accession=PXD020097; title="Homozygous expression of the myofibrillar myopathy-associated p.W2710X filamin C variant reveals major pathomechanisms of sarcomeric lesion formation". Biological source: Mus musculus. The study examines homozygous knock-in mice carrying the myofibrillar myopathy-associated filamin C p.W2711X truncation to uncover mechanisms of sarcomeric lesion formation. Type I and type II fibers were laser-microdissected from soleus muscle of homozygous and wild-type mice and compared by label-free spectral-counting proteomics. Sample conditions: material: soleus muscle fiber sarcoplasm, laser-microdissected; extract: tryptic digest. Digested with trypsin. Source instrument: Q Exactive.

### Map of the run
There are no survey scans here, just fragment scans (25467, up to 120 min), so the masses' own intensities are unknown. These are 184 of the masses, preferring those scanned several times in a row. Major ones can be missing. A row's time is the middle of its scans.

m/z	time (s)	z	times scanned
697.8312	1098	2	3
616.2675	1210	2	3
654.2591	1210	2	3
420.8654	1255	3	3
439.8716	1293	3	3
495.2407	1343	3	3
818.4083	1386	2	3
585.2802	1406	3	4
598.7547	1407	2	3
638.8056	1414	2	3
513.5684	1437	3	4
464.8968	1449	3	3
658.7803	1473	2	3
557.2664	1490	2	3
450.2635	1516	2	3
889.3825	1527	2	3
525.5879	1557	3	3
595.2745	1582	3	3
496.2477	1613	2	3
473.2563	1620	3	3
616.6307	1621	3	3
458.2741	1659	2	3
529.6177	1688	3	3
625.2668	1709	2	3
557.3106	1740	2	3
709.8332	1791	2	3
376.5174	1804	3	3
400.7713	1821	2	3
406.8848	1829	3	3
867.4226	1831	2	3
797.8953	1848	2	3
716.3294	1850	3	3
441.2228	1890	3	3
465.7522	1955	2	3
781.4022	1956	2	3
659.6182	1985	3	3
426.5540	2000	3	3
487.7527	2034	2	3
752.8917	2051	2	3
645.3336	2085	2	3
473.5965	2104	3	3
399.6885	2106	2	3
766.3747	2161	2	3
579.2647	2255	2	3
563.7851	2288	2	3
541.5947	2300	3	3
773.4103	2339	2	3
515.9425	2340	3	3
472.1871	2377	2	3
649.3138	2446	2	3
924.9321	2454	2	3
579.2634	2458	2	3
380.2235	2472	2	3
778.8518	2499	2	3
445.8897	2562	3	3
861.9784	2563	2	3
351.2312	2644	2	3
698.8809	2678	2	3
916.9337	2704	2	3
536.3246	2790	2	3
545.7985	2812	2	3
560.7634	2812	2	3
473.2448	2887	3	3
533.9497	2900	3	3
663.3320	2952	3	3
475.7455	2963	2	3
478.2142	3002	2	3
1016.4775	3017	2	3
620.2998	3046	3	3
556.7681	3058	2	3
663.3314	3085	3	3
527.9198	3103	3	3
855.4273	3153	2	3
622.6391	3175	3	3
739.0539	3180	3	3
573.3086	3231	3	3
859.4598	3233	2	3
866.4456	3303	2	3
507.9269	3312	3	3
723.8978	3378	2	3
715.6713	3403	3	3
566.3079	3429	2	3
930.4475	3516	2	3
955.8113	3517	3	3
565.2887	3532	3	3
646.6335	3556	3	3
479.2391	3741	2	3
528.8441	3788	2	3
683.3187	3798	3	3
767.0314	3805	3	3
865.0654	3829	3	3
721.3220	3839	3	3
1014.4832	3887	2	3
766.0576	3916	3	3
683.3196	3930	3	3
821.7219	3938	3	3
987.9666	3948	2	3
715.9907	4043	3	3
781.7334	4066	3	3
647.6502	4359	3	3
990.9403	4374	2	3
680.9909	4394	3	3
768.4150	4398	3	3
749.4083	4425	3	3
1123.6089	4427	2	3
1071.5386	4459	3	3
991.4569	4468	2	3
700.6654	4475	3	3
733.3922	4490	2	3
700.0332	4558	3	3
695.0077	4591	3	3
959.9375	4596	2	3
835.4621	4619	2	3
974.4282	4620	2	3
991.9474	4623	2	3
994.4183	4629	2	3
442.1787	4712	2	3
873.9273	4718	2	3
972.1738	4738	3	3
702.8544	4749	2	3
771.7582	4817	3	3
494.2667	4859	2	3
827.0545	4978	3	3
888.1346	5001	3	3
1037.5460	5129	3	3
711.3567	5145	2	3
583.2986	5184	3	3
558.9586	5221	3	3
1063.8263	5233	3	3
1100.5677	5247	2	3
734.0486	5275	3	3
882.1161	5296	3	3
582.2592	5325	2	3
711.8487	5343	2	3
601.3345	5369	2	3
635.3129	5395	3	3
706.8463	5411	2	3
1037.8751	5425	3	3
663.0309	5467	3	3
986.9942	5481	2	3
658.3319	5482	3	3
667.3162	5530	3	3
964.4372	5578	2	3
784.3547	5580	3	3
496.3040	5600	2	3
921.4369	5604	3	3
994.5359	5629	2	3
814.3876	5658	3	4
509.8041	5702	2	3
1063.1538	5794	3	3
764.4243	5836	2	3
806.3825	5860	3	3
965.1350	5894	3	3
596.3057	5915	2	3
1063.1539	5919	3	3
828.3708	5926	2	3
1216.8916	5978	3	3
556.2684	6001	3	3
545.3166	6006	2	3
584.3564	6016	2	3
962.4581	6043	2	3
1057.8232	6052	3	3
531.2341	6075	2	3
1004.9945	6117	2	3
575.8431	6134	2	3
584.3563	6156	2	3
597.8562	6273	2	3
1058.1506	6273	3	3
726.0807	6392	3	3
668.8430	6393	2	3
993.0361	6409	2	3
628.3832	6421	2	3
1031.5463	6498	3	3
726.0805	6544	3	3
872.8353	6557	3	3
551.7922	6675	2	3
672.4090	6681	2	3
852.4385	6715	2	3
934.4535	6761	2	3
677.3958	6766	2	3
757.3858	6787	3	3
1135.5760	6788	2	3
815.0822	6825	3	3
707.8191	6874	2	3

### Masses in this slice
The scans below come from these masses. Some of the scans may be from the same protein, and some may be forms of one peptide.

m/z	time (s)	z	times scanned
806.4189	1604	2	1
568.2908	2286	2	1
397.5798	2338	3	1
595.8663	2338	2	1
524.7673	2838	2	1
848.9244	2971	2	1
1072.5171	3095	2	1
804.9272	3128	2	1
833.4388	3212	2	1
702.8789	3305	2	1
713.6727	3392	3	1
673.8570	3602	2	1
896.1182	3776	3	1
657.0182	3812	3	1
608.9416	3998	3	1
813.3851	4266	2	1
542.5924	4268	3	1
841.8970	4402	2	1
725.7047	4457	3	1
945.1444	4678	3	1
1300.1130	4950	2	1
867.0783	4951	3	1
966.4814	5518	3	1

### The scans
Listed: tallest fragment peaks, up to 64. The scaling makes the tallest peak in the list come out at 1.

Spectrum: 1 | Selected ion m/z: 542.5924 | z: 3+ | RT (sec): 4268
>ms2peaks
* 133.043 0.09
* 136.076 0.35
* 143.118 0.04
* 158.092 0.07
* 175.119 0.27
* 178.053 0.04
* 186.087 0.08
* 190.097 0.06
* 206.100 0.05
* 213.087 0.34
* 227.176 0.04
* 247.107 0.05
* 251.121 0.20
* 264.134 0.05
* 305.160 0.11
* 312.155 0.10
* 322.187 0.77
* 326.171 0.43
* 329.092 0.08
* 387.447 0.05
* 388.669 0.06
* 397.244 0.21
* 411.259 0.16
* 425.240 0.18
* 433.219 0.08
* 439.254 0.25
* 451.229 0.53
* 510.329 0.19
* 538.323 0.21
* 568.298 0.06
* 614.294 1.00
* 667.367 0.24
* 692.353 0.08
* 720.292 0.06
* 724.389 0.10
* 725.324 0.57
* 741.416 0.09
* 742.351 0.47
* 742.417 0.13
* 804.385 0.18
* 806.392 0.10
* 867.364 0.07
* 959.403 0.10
Assignment: VPDLLEGC[Carbamidomethyl]QYEFR - very high
What each peak is: Imm-C(cam) (133.043), Imm-Y (136.076), y1-NH3 (158.092), y1 (175.119), internal PD (213.087), internal LL (227.176), y2-NH3 (305.160), b3 (312.155), y2 (322.187), internal PDL (326.171), a4 (397.244), b4 (425.240), y3-H2O (433.219), internal PDLL (439.254), y3 (451.229), a5 (510.329), b5 (538.323), internal PDLLE (568.298), y4 (614.294), b6 (667.367), b7 (724.389), y5-NH3 (725.324), y5 (742.351), y7 (959.403)

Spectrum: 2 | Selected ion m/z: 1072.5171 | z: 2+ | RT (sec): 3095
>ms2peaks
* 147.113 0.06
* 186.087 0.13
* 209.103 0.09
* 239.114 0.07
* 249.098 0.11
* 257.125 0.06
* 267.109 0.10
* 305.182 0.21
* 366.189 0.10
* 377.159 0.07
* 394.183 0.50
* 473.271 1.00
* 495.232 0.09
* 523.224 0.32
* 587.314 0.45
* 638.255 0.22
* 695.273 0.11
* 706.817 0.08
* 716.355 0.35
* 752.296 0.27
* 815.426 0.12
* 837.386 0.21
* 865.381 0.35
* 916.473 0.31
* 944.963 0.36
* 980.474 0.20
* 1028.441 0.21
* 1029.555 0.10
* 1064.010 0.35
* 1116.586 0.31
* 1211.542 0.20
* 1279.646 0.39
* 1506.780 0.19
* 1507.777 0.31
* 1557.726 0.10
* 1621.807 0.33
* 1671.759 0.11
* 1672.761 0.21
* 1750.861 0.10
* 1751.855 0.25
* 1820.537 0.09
Assignment: NAAHEDGGIYSLTVENPAGTK - very high
What each peak is: y1 (147.113), b2 (186.087), internal AH (209.103), b3-H2O (239.114), internal HE-H2O (249.098), b3 (257.125), internal HE (267.109), y3 (305.182), a4 (366.189), b4-NH3 (377.159), b4 (394.183), y5 (473.271), a5 (495.232), b5 (523.224), y6 (587.314), b6 (638.255), b7 (695.273), y7 (716.355), b8 (752.296), y8 (815.426), a9 (837.386), b9 (865.381), y9 (916.473), b10 (1028.441), y10 (1029.555), prec-NH3++ (1064.010), y11 (1116.586), b12-NH3 (1211.542), y12 (1279.646), y15 (1506.780), y15 isotope (1507.777), b15 (1557.726), y16 (1621.807), b16 (1671.759), b16 isotope (1672.761), y17 (1750.861)

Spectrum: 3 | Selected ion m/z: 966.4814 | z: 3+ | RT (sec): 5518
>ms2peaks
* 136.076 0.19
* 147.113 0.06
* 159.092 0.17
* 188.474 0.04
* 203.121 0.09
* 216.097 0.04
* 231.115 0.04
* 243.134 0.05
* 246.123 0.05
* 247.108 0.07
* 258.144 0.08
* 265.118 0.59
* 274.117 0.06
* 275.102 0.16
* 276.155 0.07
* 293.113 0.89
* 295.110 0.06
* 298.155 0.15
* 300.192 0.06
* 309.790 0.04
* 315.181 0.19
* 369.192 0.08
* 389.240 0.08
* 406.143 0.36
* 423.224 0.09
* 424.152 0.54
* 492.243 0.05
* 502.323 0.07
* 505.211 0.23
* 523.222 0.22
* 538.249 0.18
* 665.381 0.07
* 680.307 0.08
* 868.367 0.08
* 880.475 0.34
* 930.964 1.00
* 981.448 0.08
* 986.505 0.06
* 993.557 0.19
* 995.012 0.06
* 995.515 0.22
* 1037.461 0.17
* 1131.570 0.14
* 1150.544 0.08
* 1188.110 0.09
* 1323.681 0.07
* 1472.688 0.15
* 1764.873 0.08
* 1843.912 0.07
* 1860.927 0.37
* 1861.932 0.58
Assignment: EYMVISWKPPLDDGGSEITNYIIEK - very high
What each peak is: Imm-Y (136.076), y1 (147.113), Imm-W (159.092), internal MV-CO (203.121), internal TN (216.097), internal MV (231.115), internal EI (243.134), internal SW-CO (246.123), y2-H2O (258.144), a2 (265.118), internal SW (274.117), b2-H2O (275.102), y2 (276.155), b2 (293.113), internal YM (295.110), internal VIS (300.192), internal WK (315.181), y3 (389.240), b3-H2O (406.143), internal PPLD (423.224), b3 (424.152), internal ITNY (492.243), y4 (502.323), b4-H2O (505.211), b4 (523.222), internal PPLDD (538.249), y5 (665.381), y7 (880.475), y17++ (930.964), y18-NH3++ (986.505), y8 (993.557), y18++ (995.012), y20++ (1131.570), y21++ (1188.110), y12 (1323.681), y17 (1860.927), y17 isotope (1861.932)

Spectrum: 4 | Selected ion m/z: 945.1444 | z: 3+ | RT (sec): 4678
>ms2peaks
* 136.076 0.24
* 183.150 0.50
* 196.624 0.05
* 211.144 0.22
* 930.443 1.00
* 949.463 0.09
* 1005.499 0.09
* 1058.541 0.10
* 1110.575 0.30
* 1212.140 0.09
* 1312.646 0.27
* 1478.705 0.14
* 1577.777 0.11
Assignment: PLSDGGSPILGYVVEYQKPGTAQWDR - high
What each peak is: Imm-Y (136.076), a2 (183.150), b2 (211.144), y8 (930.443), y17++ (1005.499), y9 (1058.541), y19++ (1110.575), y12 (1478.705), y13 (1577.777)

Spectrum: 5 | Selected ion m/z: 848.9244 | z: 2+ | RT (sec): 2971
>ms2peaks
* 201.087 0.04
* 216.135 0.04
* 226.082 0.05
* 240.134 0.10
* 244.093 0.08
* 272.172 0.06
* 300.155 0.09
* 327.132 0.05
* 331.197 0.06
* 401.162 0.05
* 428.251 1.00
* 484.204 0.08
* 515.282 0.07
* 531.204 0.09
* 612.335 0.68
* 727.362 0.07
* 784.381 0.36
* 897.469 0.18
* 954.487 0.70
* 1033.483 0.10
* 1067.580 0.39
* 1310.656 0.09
Assignment: VSAENEIGIGDPSPPSK - very high
What each peak is: internal AE (201.087), y2-H2O (216.135), internal EN-H2O (226.082), b3-H2O (240.134), internal EN (244.093), internal EIG (300.155), y3 (331.197), y4 (428.251), b5-NH3 (484.204), y5 (515.282), y6 (612.335), y7 (727.362), y8 (784.381), y9 (897.469), y10 (954.487), y11 (1067.580), y13 (1310.656)

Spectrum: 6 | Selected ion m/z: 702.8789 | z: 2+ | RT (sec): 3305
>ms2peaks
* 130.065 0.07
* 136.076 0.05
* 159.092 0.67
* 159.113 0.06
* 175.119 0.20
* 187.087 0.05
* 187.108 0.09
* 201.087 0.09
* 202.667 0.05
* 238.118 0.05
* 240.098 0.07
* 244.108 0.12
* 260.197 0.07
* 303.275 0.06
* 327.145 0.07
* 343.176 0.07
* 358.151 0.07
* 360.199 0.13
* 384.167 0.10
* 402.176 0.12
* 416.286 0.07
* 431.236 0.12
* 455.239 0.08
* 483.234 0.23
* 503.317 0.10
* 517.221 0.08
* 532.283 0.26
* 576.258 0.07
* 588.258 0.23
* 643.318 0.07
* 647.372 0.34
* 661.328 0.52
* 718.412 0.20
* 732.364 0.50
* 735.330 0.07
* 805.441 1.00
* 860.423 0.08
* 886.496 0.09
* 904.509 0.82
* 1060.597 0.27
Assignment: GTWGVVSAGSSK[Formyl]LK - high
What each peak is: Imm-W (159.092), internal VS-CO (159.113), internal VS (187.108), internal WG (244.108), y2 (260.197), b3-H2O (327.145), internal WGV (343.176), b4-H2O (384.167), b4 (402.176), y3 (416.286), b5-H2O (483.234), y4 (503.317), y6 (647.372), y7 (718.412), y8 (805.441), y9-H2O (886.496), y9 (904.509), y11 (1060.597)

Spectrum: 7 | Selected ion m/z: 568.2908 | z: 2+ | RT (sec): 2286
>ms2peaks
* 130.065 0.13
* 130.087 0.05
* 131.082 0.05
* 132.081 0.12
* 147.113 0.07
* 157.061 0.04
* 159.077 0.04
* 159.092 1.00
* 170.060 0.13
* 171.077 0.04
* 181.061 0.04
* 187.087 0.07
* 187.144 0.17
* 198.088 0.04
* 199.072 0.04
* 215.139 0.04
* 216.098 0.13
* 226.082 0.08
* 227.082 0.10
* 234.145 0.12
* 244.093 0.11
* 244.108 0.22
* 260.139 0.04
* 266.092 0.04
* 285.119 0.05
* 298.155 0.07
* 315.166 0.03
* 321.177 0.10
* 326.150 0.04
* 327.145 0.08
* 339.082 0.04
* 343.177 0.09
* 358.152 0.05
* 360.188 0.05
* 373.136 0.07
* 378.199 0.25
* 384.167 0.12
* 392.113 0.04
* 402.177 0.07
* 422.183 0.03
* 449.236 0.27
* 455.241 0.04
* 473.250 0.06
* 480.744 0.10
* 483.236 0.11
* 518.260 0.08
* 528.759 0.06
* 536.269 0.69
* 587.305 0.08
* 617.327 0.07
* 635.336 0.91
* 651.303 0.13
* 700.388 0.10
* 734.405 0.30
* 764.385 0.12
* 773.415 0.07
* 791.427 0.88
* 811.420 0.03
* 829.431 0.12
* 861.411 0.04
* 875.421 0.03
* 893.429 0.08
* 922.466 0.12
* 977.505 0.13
Compared with scan 6, this peptide measures about 269.18 Da lighter. The peaks in common include that scan's b4. Shifted by that mass: scan 6's y3 to 147.113 (y1 here), y4 to 234.145 (y2 here), y6 to 378.199 (y4 here), y7 to 449.236 (y5 here), y8 to 536.269 (y6 here).
Assignment: GTWGVVSAGSSK - very high
What each peak is: y1-NH3 (130.087), a2 (131.082), y1 (147.113), b2 (159.077), Imm-W (159.092), internal SAG-H2O (198.088), internal SAG (216.098), y2 (234.145), internal WG (244.108), internal VSAG (315.166), y3 (321.177), b3-H2O (327.145), internal WGV (343.177), y4-H2O (360.188), y4 (378.199), b4-H2O (384.167), b4 (402.177), y5 (449.236), y10-NH3++ (480.744), b5-H2O (483.236), y6-H2O (518.260), y6 (536.269), y7-H2O (617.327), y7 (635.336), y8 (734.405), y9-H2O (773.415), y9 (791.427), y10 (977.505)
Probably mixed in: NEEIDEM[Oxidation]IK [z=2] - b2 (244.093), b3 (373.136), y5 (651.303), y6 (764.385), y7 (893.429)

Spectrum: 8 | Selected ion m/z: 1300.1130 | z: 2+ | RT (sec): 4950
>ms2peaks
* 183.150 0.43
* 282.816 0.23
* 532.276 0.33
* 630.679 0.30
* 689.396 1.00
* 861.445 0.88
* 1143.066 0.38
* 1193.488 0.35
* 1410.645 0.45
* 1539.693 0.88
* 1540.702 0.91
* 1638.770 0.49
Assignment: DGGSPITGYLVEYQEEGDKDWIK - low
What each peak is: internal PITGY (532.276), y5 (689.396), y7 (861.445), y11 (1410.645), y12 (1539.693), y12 isotope (1540.702), y13 (1638.770)

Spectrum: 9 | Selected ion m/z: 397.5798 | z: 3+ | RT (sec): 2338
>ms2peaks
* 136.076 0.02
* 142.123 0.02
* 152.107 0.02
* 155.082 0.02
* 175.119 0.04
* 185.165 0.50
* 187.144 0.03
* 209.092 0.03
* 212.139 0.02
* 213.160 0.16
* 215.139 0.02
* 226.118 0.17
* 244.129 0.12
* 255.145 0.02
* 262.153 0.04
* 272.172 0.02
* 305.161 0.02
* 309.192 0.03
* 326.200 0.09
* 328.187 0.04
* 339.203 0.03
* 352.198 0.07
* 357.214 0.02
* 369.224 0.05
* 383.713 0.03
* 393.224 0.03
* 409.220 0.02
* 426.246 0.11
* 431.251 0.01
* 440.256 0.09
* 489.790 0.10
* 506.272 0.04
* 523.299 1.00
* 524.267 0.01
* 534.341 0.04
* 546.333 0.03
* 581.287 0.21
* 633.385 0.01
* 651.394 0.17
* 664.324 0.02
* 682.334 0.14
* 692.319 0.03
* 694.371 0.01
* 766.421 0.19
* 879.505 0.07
Assignment: VLVLDKPGPPR - very high
What each peak is: internal PG (155.082), y1 (175.119), a2 (185.165), b2 (213.160), internal DK (244.129), y2-NH3 (255.145), y5++ (262.153), y2 (272.172), y6++ (326.200), internal VLD (328.187), y3-NH3 (352.198), internal LDK (357.214), y3 (369.224), y7++ (383.713), y4-NH3 (409.220), y4 (426.246), y8-H2O++ (431.251), y8++ (440.256), y9++ (489.790), y5-NH3 (506.272), y5 (523.299), y10++ (546.333), y6 (651.394), y7 (766.421), y8 (879.505)

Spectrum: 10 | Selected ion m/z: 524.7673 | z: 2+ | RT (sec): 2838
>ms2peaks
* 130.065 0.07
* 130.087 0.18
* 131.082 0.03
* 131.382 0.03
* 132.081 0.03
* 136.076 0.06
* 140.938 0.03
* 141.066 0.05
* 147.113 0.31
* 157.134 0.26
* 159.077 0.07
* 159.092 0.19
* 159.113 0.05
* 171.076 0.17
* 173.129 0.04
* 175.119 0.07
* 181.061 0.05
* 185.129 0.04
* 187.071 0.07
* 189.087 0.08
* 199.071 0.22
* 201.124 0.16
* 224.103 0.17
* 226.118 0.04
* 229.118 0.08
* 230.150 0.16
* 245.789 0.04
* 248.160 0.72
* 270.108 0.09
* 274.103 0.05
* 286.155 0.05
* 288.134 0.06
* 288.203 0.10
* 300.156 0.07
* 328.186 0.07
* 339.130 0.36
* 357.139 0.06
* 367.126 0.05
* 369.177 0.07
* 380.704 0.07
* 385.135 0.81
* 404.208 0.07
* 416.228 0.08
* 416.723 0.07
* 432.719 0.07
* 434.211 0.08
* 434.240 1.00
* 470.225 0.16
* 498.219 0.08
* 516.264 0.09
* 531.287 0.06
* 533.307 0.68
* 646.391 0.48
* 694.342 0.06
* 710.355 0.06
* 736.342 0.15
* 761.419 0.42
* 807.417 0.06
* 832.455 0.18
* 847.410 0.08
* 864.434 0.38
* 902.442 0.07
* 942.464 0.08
Assignment: ESADLVWTK - very high
What each peak is: y1-NH3 (130.087), internal SA-CO (131.082), internal SA-H2O (141.066), y1 (147.113), internal SA (159.077), Imm-W (159.092), internal AD (187.071), a2 (189.087), b2-H2O (199.071), internal DL-CO (201.124), internal DL (229.118), y2-H2O (230.150), y2 (248.160), b3-H2O (270.108), internal SAD (274.103), internal VW (286.155), internal WT (288.134), internal ADL (300.156), internal DLV (328.186), b4-H2O (385.135), y3-H2O (416.228), y3 (434.240), b5-H2O (498.219), y4 (533.307), y5 (646.391), y6 (761.419), y7 (832.455)

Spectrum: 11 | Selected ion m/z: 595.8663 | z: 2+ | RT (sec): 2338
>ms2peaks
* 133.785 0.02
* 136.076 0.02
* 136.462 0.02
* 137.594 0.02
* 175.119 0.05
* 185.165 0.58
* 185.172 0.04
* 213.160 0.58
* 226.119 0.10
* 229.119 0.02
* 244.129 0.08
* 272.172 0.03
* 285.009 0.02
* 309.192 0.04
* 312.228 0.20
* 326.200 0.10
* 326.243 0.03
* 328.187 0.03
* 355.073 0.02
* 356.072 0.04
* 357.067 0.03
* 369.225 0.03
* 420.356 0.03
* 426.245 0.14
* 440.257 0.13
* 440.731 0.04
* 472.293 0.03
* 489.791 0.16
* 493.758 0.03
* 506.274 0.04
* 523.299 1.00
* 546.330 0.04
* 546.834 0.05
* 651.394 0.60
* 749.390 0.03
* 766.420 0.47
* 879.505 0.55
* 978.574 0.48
The same neutral mass as scan 9, at another charge and at about the same time. Recurring here: that scan's y5, y6, y6++, y7, y8, y8++, y9++ and y10++.
Assignment: VLVLDKPGPPR - very high
What each peak is: y1 (175.119), a2 (185.165), b2 (213.160), internal LD (229.119), internal DK (244.129), y2 (272.172), b3 (312.228), y6++ (326.200), internal LVL (326.243), internal VLD (328.187), y3 (369.225), y4 (426.245), y8++ (440.257), y9++ (489.791), y5-NH3 (506.274), y5 (523.299), y10++ (546.330), y10++ isotope (546.834), y6 (651.394), y7-NH3 (749.390), y7 (766.420), y8 (879.505), y9 (978.574)

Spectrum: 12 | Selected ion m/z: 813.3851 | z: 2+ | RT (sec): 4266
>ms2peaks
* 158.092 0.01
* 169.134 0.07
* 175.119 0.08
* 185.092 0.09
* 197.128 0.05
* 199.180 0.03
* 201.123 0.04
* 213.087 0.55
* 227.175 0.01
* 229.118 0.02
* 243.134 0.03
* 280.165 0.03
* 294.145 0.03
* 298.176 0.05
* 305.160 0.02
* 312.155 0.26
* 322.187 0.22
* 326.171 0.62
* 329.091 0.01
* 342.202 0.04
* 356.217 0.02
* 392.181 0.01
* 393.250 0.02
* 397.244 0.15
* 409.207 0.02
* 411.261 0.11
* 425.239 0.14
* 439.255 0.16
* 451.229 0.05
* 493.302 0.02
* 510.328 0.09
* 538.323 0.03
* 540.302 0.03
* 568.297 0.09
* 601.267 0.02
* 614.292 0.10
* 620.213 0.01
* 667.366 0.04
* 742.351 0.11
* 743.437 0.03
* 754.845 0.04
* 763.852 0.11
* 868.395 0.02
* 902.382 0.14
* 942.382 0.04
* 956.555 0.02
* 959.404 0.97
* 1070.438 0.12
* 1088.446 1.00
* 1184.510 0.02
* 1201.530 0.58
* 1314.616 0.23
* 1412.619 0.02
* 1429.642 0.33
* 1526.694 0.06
Same neutral mass as scan 1, at another charge and at about the same time. The peaks in common include scan 1's b5, b6, y1, y2, y3, y4, y5 and y7.
Assignment: VPDLLEGC[Carbamidomethyl]QYEFR - very high
What each peak is: y1-NH3 (158.092), a2 (169.134), y1 (175.119), internal PD-CO (185.092), b2 (197.128), internal LL-CO (199.180), internal DL-CO (201.123), internal PD (213.087), internal LL (227.175), internal DL (229.118), internal LE (243.134), b3-H2O (294.145), y2-NH3 (305.160), b3 (312.155), y2 (322.187), internal PDL (326.171), internal DLL (342.202), internal LLE (356.217), a4 (397.244), b4 (425.239), internal PDLL (439.255), y3 (451.229), a5 (510.328), b5 (538.323), internal PDLLE (568.297), y9++ (601.267), y4 (614.292), b6 (667.366), y5 (742.351), y12-H2O++ (754.845), y12++ (763.852), y6 (902.382), y7-NH3 (942.382), y7 (959.404), y8-H2O (1070.438), y8 (1088.446), y9-NH3 (1184.510), y9 (1201.530), y10 (1314.616), y11-NH3 (1412.619), y11 (1429.642), y12 (1526.694)

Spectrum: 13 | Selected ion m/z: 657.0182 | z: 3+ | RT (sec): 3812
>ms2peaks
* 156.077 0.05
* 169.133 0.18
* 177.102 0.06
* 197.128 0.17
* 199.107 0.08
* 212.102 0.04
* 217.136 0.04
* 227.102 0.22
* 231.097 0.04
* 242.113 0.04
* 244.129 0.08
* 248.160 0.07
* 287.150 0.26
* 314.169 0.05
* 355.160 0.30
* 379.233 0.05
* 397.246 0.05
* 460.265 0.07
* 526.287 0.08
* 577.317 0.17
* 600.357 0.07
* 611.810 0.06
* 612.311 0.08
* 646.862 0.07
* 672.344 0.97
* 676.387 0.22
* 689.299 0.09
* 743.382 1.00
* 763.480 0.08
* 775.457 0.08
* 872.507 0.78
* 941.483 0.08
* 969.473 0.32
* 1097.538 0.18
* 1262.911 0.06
Assignment: [Carbamidomethyl]-FRVPDAPEQPVVTEVTK - low
What each peak is: internal VP-CO (169.133), a1 (177.102), internal VP (197.128), internal PE-CO (199.107), internal PE (227.102), internal TE (231.097), y2 (248.160), internal PEQ (355.160), internal PVVT (397.246), b3 (460.265), internal PVVTE (526.287), y5 (577.317), b5 (672.344), y6 (676.387), b6 (743.382), y7 (775.457), y8 (872.507), a8 (941.483), b8 (969.473), b9 (1097.538)

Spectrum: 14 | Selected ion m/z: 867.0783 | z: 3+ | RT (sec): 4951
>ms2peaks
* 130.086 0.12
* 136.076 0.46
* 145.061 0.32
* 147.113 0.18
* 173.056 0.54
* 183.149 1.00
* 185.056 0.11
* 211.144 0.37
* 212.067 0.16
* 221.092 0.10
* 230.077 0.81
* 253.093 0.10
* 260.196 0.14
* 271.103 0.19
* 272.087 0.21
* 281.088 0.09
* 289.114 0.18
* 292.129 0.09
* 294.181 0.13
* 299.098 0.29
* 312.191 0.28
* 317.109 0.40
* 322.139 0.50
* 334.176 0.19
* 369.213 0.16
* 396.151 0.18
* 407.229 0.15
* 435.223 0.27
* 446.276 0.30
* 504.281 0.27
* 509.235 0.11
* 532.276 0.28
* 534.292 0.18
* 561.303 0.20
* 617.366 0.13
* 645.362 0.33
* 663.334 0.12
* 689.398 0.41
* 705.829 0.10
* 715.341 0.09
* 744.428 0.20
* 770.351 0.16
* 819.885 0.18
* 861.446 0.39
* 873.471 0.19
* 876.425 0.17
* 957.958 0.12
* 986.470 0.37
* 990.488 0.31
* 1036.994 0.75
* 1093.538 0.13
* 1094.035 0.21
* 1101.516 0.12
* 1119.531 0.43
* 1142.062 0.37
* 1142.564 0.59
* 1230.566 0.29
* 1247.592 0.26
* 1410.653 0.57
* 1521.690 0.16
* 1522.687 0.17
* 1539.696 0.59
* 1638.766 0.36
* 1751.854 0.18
Assignment: DGGSPITGYLVEYQEEGDKDWIK - very high
What each peak is: y1-NH3 (130.086), Imm-Y (136.076), a2 (145.061), y1 (147.113), b2 (173.056), internal PI-CO (183.149), internal PI (211.144), b3-H2O (212.067), internal GY (221.092), b3 (230.077), y2 (260.196), a4 (289.114), internal YQ (292.129), internal PIT-H2O (294.181), b4-H2O (299.098), internal PIT (312.191), b4 (317.109), internal TGY (322.139), internal GYL (334.176), internal PITG (369.213), b5-H2O (396.151), internal ITGY (435.223), y3 (446.276), b6-H2O (509.235), internal PITGY (532.276), y4 (561.303), internal PITGYL (645.362), y5 (689.398), y11++ (705.829), y12++ (770.351), y13++ (819.885), y7 (861.446), y14++ (876.425), y15++ (957.958), y16++ (986.470), y8 (990.488), y17++ (1036.994), y18++ (1093.538), y18++ isotope (1094.035), y9-H2O (1101.516), y9 (1119.531), y19++ (1142.062), y19++ isotope (1142.564), y10-NH3 (1230.566), y10 (1247.592), y11 (1410.653), y12-H2O (1521.690), y12-H2O isotope (1522.687), y12 (1539.696), y13 (1638.766), y14 (1751.854)

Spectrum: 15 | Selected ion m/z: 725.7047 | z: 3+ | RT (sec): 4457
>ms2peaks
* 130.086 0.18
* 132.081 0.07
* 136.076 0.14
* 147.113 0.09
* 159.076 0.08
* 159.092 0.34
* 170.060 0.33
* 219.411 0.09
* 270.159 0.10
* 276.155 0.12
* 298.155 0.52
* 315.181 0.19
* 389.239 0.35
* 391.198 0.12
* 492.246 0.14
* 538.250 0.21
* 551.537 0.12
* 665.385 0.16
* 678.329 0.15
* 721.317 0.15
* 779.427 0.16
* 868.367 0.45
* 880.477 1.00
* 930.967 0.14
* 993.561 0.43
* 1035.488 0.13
Compared with scan 3, the neutral mass is about 722.33 Da lighter. Recurring here: that scan's y1, y2, y3, y5, y7, y8 and y17++.
Assignment: WKPPLDDGGSEITNYIIEK - high
What each peak is: y1-NH3 (130.086), Imm-Y (136.076), y1 (147.113), Imm-W (159.092), y2 (276.155), b2-NH3 (298.155), b2 (315.181), y3 (389.239), internal NYI (391.198), internal ITNY (492.246), internal PPLDD (538.250), y5 (665.385), y6 (779.427), y7 (880.477), y17++ (930.967), y8 (993.561), b10-H2O (1035.488)

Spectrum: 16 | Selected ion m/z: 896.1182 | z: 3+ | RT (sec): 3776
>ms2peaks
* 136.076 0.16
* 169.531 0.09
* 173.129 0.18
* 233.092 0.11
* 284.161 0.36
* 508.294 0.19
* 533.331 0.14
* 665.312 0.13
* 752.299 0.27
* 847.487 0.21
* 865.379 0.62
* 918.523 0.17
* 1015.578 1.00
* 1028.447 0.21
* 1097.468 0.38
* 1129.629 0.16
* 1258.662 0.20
Assignment: NAAHEDGGIYSLTVENPAGTK[Formyl]TVSVK - low
What each peak is: Imm-Y (136.076), y10++ (508.294), y5 (533.331), b13++ (665.312), b8 (752.299), y8 (847.487), b9 (865.379), y9 (918.523), y10 (1015.578), b10 (1028.447), b11-H2O (1097.468), y11 (1129.629), y12 (1258.662)

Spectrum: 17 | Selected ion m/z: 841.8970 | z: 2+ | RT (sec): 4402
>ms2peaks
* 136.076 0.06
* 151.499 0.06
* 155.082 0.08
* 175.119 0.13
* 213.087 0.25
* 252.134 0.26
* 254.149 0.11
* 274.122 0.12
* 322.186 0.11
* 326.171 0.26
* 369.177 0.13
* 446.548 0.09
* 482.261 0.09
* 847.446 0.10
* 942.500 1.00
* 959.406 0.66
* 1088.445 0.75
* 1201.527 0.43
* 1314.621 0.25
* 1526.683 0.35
Compared with scan 12, the neutral mass is about 57.02 Da heavier. The peaks in common include scan 12's y1, y2, y7, y8, y9, y10 and y12. Shifted by that mass: scan 12's b2 to 254.149, b3 to 369.177, b4 to 482.261.
Assignment: [Carbamidomethyl]-VPDLLEGC[Carbamidomethyl]QYEFR - high
What each peak is: Imm-Y (136.076), y1 (175.119), internal PD (213.087), b2 (254.149), y2 (322.186), internal PDL (326.171), b3 (369.177), b4 (482.261), y7 (959.406), y8 (1088.445), y9 (1201.527), y10 (1314.621), y12 (1526.683)

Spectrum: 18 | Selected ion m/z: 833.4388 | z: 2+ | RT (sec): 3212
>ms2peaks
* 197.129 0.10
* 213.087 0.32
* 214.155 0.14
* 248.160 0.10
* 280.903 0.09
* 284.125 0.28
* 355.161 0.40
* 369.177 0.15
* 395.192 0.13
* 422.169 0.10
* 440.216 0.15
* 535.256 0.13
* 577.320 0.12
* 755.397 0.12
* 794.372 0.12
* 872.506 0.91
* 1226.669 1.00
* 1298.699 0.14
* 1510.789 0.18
Assignment: [Carbamidomethyl]-VPDAPEQPVVTEVTK - low
What each peak is: internal PV (197.129), internal PD (213.087), y2 (248.160), internal PDA (284.125), internal PEQ (355.161), b3 (369.177), b4 (440.216), y5 (577.320), y14++ (755.397), b7 (794.372), y8 (872.506), y11 (1226.669)

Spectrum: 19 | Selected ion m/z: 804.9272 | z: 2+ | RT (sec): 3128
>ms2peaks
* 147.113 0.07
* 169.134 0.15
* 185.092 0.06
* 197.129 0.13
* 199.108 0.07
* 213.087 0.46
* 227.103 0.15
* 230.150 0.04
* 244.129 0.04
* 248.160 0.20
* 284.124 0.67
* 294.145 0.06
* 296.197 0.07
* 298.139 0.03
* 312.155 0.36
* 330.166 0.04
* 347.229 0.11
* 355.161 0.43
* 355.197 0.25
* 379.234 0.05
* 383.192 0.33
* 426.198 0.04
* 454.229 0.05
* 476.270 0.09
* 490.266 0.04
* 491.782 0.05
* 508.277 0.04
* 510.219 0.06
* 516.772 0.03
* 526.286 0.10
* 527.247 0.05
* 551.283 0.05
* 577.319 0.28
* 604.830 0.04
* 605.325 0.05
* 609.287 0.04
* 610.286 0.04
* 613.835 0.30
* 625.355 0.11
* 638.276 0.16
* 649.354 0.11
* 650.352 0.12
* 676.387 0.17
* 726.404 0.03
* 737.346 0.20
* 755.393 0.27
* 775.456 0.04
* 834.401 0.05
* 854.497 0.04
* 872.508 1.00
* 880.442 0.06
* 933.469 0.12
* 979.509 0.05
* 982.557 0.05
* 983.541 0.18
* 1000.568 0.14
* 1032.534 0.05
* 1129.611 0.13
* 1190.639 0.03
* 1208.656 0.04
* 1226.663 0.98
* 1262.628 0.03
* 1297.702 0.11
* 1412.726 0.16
Assignment: VPDAPEQPVVTEVTK - very high
What each peak is: y1 (147.113), a2 (169.134), internal PD-CO (185.092), b2 (197.129), internal PE-CO (199.108), internal PD (213.087), internal PE (227.103), y2-H2O (230.150), y2 (248.160), internal PDA (284.124), b3-H2O (294.145), internal PVV (296.197), internal APE (298.139), b3 (312.155), internal VTE (330.166), y3 (347.229), internal PEQ (355.161), a4 (355.197), b4 (383.192), internal APEQ (426.198), internal EQPV (454.229), y4 (476.270), y9-H2O++ (491.782), internal PDAPE (510.219), internal PVVTE (526.286), internal PEQPV (551.283), y5 (577.319), y11-H2O++ (604.830), y11-NH3++ (605.325), b6 (609.287), y11++ (613.835), internal PVVTEV (625.355), internal PDAPEQ (638.276), y12++ (649.354), internal PEQPVV (650.352), y6 (676.387), b7 (737.346), y14++ (755.393), y7 (775.456), b8 (834.401), y8-H2O (854.497), y8 (872.508), b9 (933.469), y9-H2O (982.557), y9-NH3 (983.541), y9 (1000.568), b10 (1032.534), y10 (1129.611), y11-H2O (1208.656), y11 (1226.663), b12 (1262.628), y12 (1297.702), y13 (1412.726)

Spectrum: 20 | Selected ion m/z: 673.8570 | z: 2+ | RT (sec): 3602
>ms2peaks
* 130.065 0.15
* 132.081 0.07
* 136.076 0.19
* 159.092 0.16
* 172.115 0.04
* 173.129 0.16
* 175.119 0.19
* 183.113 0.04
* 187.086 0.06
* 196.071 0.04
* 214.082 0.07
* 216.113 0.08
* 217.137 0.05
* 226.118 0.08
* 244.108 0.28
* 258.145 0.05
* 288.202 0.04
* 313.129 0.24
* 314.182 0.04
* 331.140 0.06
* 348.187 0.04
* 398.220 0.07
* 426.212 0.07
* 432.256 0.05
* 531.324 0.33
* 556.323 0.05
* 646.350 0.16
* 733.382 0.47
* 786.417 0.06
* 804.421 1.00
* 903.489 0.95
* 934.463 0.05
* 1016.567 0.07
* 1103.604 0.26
Assignment: GWSIVASDVTK[Formyl]R - high
What each peak is: Imm-W (159.092), y1 (175.119), a2 (216.113), b2 (244.108), internal TK[Formyl] (258.145), b3-H2O (313.129), y2-NH3 (314.182), b3 (331.140), b4-H2O (426.212), y3 (432.256), y4 (531.324), y5 (646.350), y6 (733.382), y7-H2O (786.417), y7 (804.421), y8 (903.489), y9 (1016.567), y10 (1103.604)

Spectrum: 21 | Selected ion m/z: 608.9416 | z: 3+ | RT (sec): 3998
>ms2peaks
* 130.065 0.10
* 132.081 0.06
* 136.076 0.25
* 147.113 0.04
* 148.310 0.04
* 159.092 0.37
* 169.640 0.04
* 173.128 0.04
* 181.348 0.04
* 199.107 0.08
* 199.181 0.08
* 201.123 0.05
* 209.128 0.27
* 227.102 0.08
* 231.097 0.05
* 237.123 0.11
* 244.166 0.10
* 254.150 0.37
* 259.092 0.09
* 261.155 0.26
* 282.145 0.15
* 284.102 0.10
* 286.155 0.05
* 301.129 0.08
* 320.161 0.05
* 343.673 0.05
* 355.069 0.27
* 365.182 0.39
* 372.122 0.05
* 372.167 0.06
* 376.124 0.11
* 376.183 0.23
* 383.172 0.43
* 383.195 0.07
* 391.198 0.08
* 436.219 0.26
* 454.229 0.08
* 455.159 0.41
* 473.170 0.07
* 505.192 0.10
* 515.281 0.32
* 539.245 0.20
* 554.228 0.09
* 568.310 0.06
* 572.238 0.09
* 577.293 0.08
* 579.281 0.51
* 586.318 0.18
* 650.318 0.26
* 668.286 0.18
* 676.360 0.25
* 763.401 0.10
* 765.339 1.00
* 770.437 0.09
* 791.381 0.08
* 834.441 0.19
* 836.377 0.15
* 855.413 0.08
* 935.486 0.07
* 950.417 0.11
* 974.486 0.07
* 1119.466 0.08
Assignment: EEMTVVWNAPEYDGGK - very high
What each peak is: Imm-Y (136.076), y1 (147.113), Imm-W (159.092), a2 (231.097), b2 (259.092), y3 (261.155), b3-H2O (372.122), internal WNA (372.167), y4 (376.183), y7++ (383.172), b4-H2O (473.170), internal PEYD (505.192), y5 (539.245), b5-H2O (572.238), y6 (668.286), y7 (765.339), y8 (836.377), y9 (950.417), y10-NH3 (1119.466)

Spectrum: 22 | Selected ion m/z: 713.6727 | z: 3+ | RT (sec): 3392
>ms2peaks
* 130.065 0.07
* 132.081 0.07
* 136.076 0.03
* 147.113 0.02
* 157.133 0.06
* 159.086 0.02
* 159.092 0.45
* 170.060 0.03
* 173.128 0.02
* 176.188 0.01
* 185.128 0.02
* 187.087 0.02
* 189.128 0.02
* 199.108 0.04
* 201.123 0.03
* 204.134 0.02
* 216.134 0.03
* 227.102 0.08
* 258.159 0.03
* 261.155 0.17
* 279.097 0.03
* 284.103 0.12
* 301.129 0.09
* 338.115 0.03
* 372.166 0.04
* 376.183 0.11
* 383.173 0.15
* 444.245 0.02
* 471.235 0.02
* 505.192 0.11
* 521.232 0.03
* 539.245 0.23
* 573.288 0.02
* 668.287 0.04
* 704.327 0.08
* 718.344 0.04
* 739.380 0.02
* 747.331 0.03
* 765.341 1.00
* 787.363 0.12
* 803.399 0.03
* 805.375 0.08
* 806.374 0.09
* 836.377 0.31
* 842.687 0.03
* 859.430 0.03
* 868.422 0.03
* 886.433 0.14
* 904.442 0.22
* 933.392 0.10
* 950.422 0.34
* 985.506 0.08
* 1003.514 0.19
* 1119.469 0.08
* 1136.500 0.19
Against scan 21, the neutral mass is about 314.19 Da heavier. Recurring here: scan 21's y3, y4, y5, y6, y7, y7++, y8 and y9. Moved by the same mass: that scan's b2 to 573.288 (b5 here).
Assignment: VSKEEMTVVWNAPEYDGGK - very high
What each peak is: Imm-Y (136.076), y1 (147.113), Imm-W (159.092), internal TV-CO (173.128), internal PE-CO (199.108), internal TV (201.123), y2 (204.134), internal SK (216.134), internal PE (227.102), y3 (261.155), internal YD (279.097), internal WN (301.129), internal WNA (372.166), y4 (376.183), y7++ (383.173), b4 (444.245), internal VWNA (471.235), internal PEYD (505.192), y5-H2O (521.232), y5 (539.245), b5 (573.288), y6 (668.287), b6 (704.327), y13++ (718.344), y7-H2O (747.331), y7 (765.341), b7-H2O (787.363), b7 (805.375), y8 (836.377), b8-H2O (886.433), b8 (904.442), y9-NH3 (933.392), y9 (950.422), b9-H2O (985.506), b9 (1003.514), y10-NH3 (1119.469), y10 (1136.500)

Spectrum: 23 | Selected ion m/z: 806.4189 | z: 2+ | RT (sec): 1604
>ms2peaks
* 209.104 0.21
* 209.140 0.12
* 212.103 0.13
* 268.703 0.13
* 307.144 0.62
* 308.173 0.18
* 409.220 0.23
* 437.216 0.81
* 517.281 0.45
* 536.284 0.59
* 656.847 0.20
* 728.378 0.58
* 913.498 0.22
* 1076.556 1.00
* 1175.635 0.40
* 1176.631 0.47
Assignment: VEAHVYGKPNPIC[Carbamidomethyl]K - very high
What each peak is: internal AH (209.104), internal PN (212.103), y2 (307.144), internal AHV (308.173), a4 (409.220), b4 (437.216), y4 (517.281), b5 (536.284), y11++ (656.847), y6 (728.378), y8 (913.498), y9 (1076.556), y10 (1175.635), y10 isotope (1176.631)

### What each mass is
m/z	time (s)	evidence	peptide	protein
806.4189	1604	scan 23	VEAHVYGKPNPIC[Carbamidomethyl]K	Ttn
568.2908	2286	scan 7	GTWGVVSAGSSK	Ttn
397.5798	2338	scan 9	VLVLDKPGPPR	Ttn
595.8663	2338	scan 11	VLVLDKPGPPR	Ttn
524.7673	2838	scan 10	ESADLVWTK	Ttn
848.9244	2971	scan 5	VSAENEIGIGDPSPPSK	Ttn
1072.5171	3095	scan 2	NAAHEDGGIYSLTVENPAGTK	Ttn
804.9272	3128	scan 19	VPDAPEQPVVTEVTK	Ttn
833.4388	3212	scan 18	[Carbamidomethyl]-VPDAPEQPVVTEVTK (only a guess)	Ttn, if the peptide is right
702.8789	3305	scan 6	GTWGVVSAGSSK[Formyl]LK	Ttn
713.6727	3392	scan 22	VSKEEMTVVWNAPEYDGGK	Ttn
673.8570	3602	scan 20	GWSIVASDVTK[Formyl]R	Ttn
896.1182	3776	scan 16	NAAHEDGGIYSLTVENPAGTK[Formyl]TVSVK (only a guess)	Ttn, if the peptide is right
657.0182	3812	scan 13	[Carbamidomethyl]-FRVPDAPEQPVVTEVTK (uncertain)	Ttn, if the peptide is right
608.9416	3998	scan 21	EEMTVVWNAPEYDGGK	Ttn
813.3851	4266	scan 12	VPDLLEGC[Carbamidomethyl]QYEFR	Ttn
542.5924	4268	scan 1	VPDLLEGC[Carbamidomethyl]QYEFR	Ttn
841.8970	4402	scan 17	[Carbamidomethyl]-VPDLLEGC[Carbamidomethyl]QYEFR	Ttn
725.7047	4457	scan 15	WKPPLDDGGSEITNYIIEK	Ttn
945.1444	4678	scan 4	PLSDGGSPILGYVVEYQKPGTAQWDR	Ttn
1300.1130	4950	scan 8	DGGSPITGYLVEYQEEGDKDWIK (uncertain)	Ttn, if the peptide is right
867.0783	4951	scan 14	DGGSPITGYLVEYQEEGDKDWIK	Ttn
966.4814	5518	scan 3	EYMVISWKPPLDDGGSEITNYIIEK	Ttn

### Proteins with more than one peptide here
- Scans 1, 2, 3, 4, 5, 6, 7, 9, 10, 11, 12, 14, 15, 17, 19, 20, 21, 22 and 23: 16 peptides of Titin (Ttn, A2ASS6). These scans cover residues 18716-18740, 18800-18814, 18862-18891, 19067-19087, 19093-19103, 19225-19247, 19438-19451, 19607-19641, 19836-19847, 20196-20214 and 20707-20720 of its 35213 residues. Scans 8, 13, 16 and 18 may belong here too.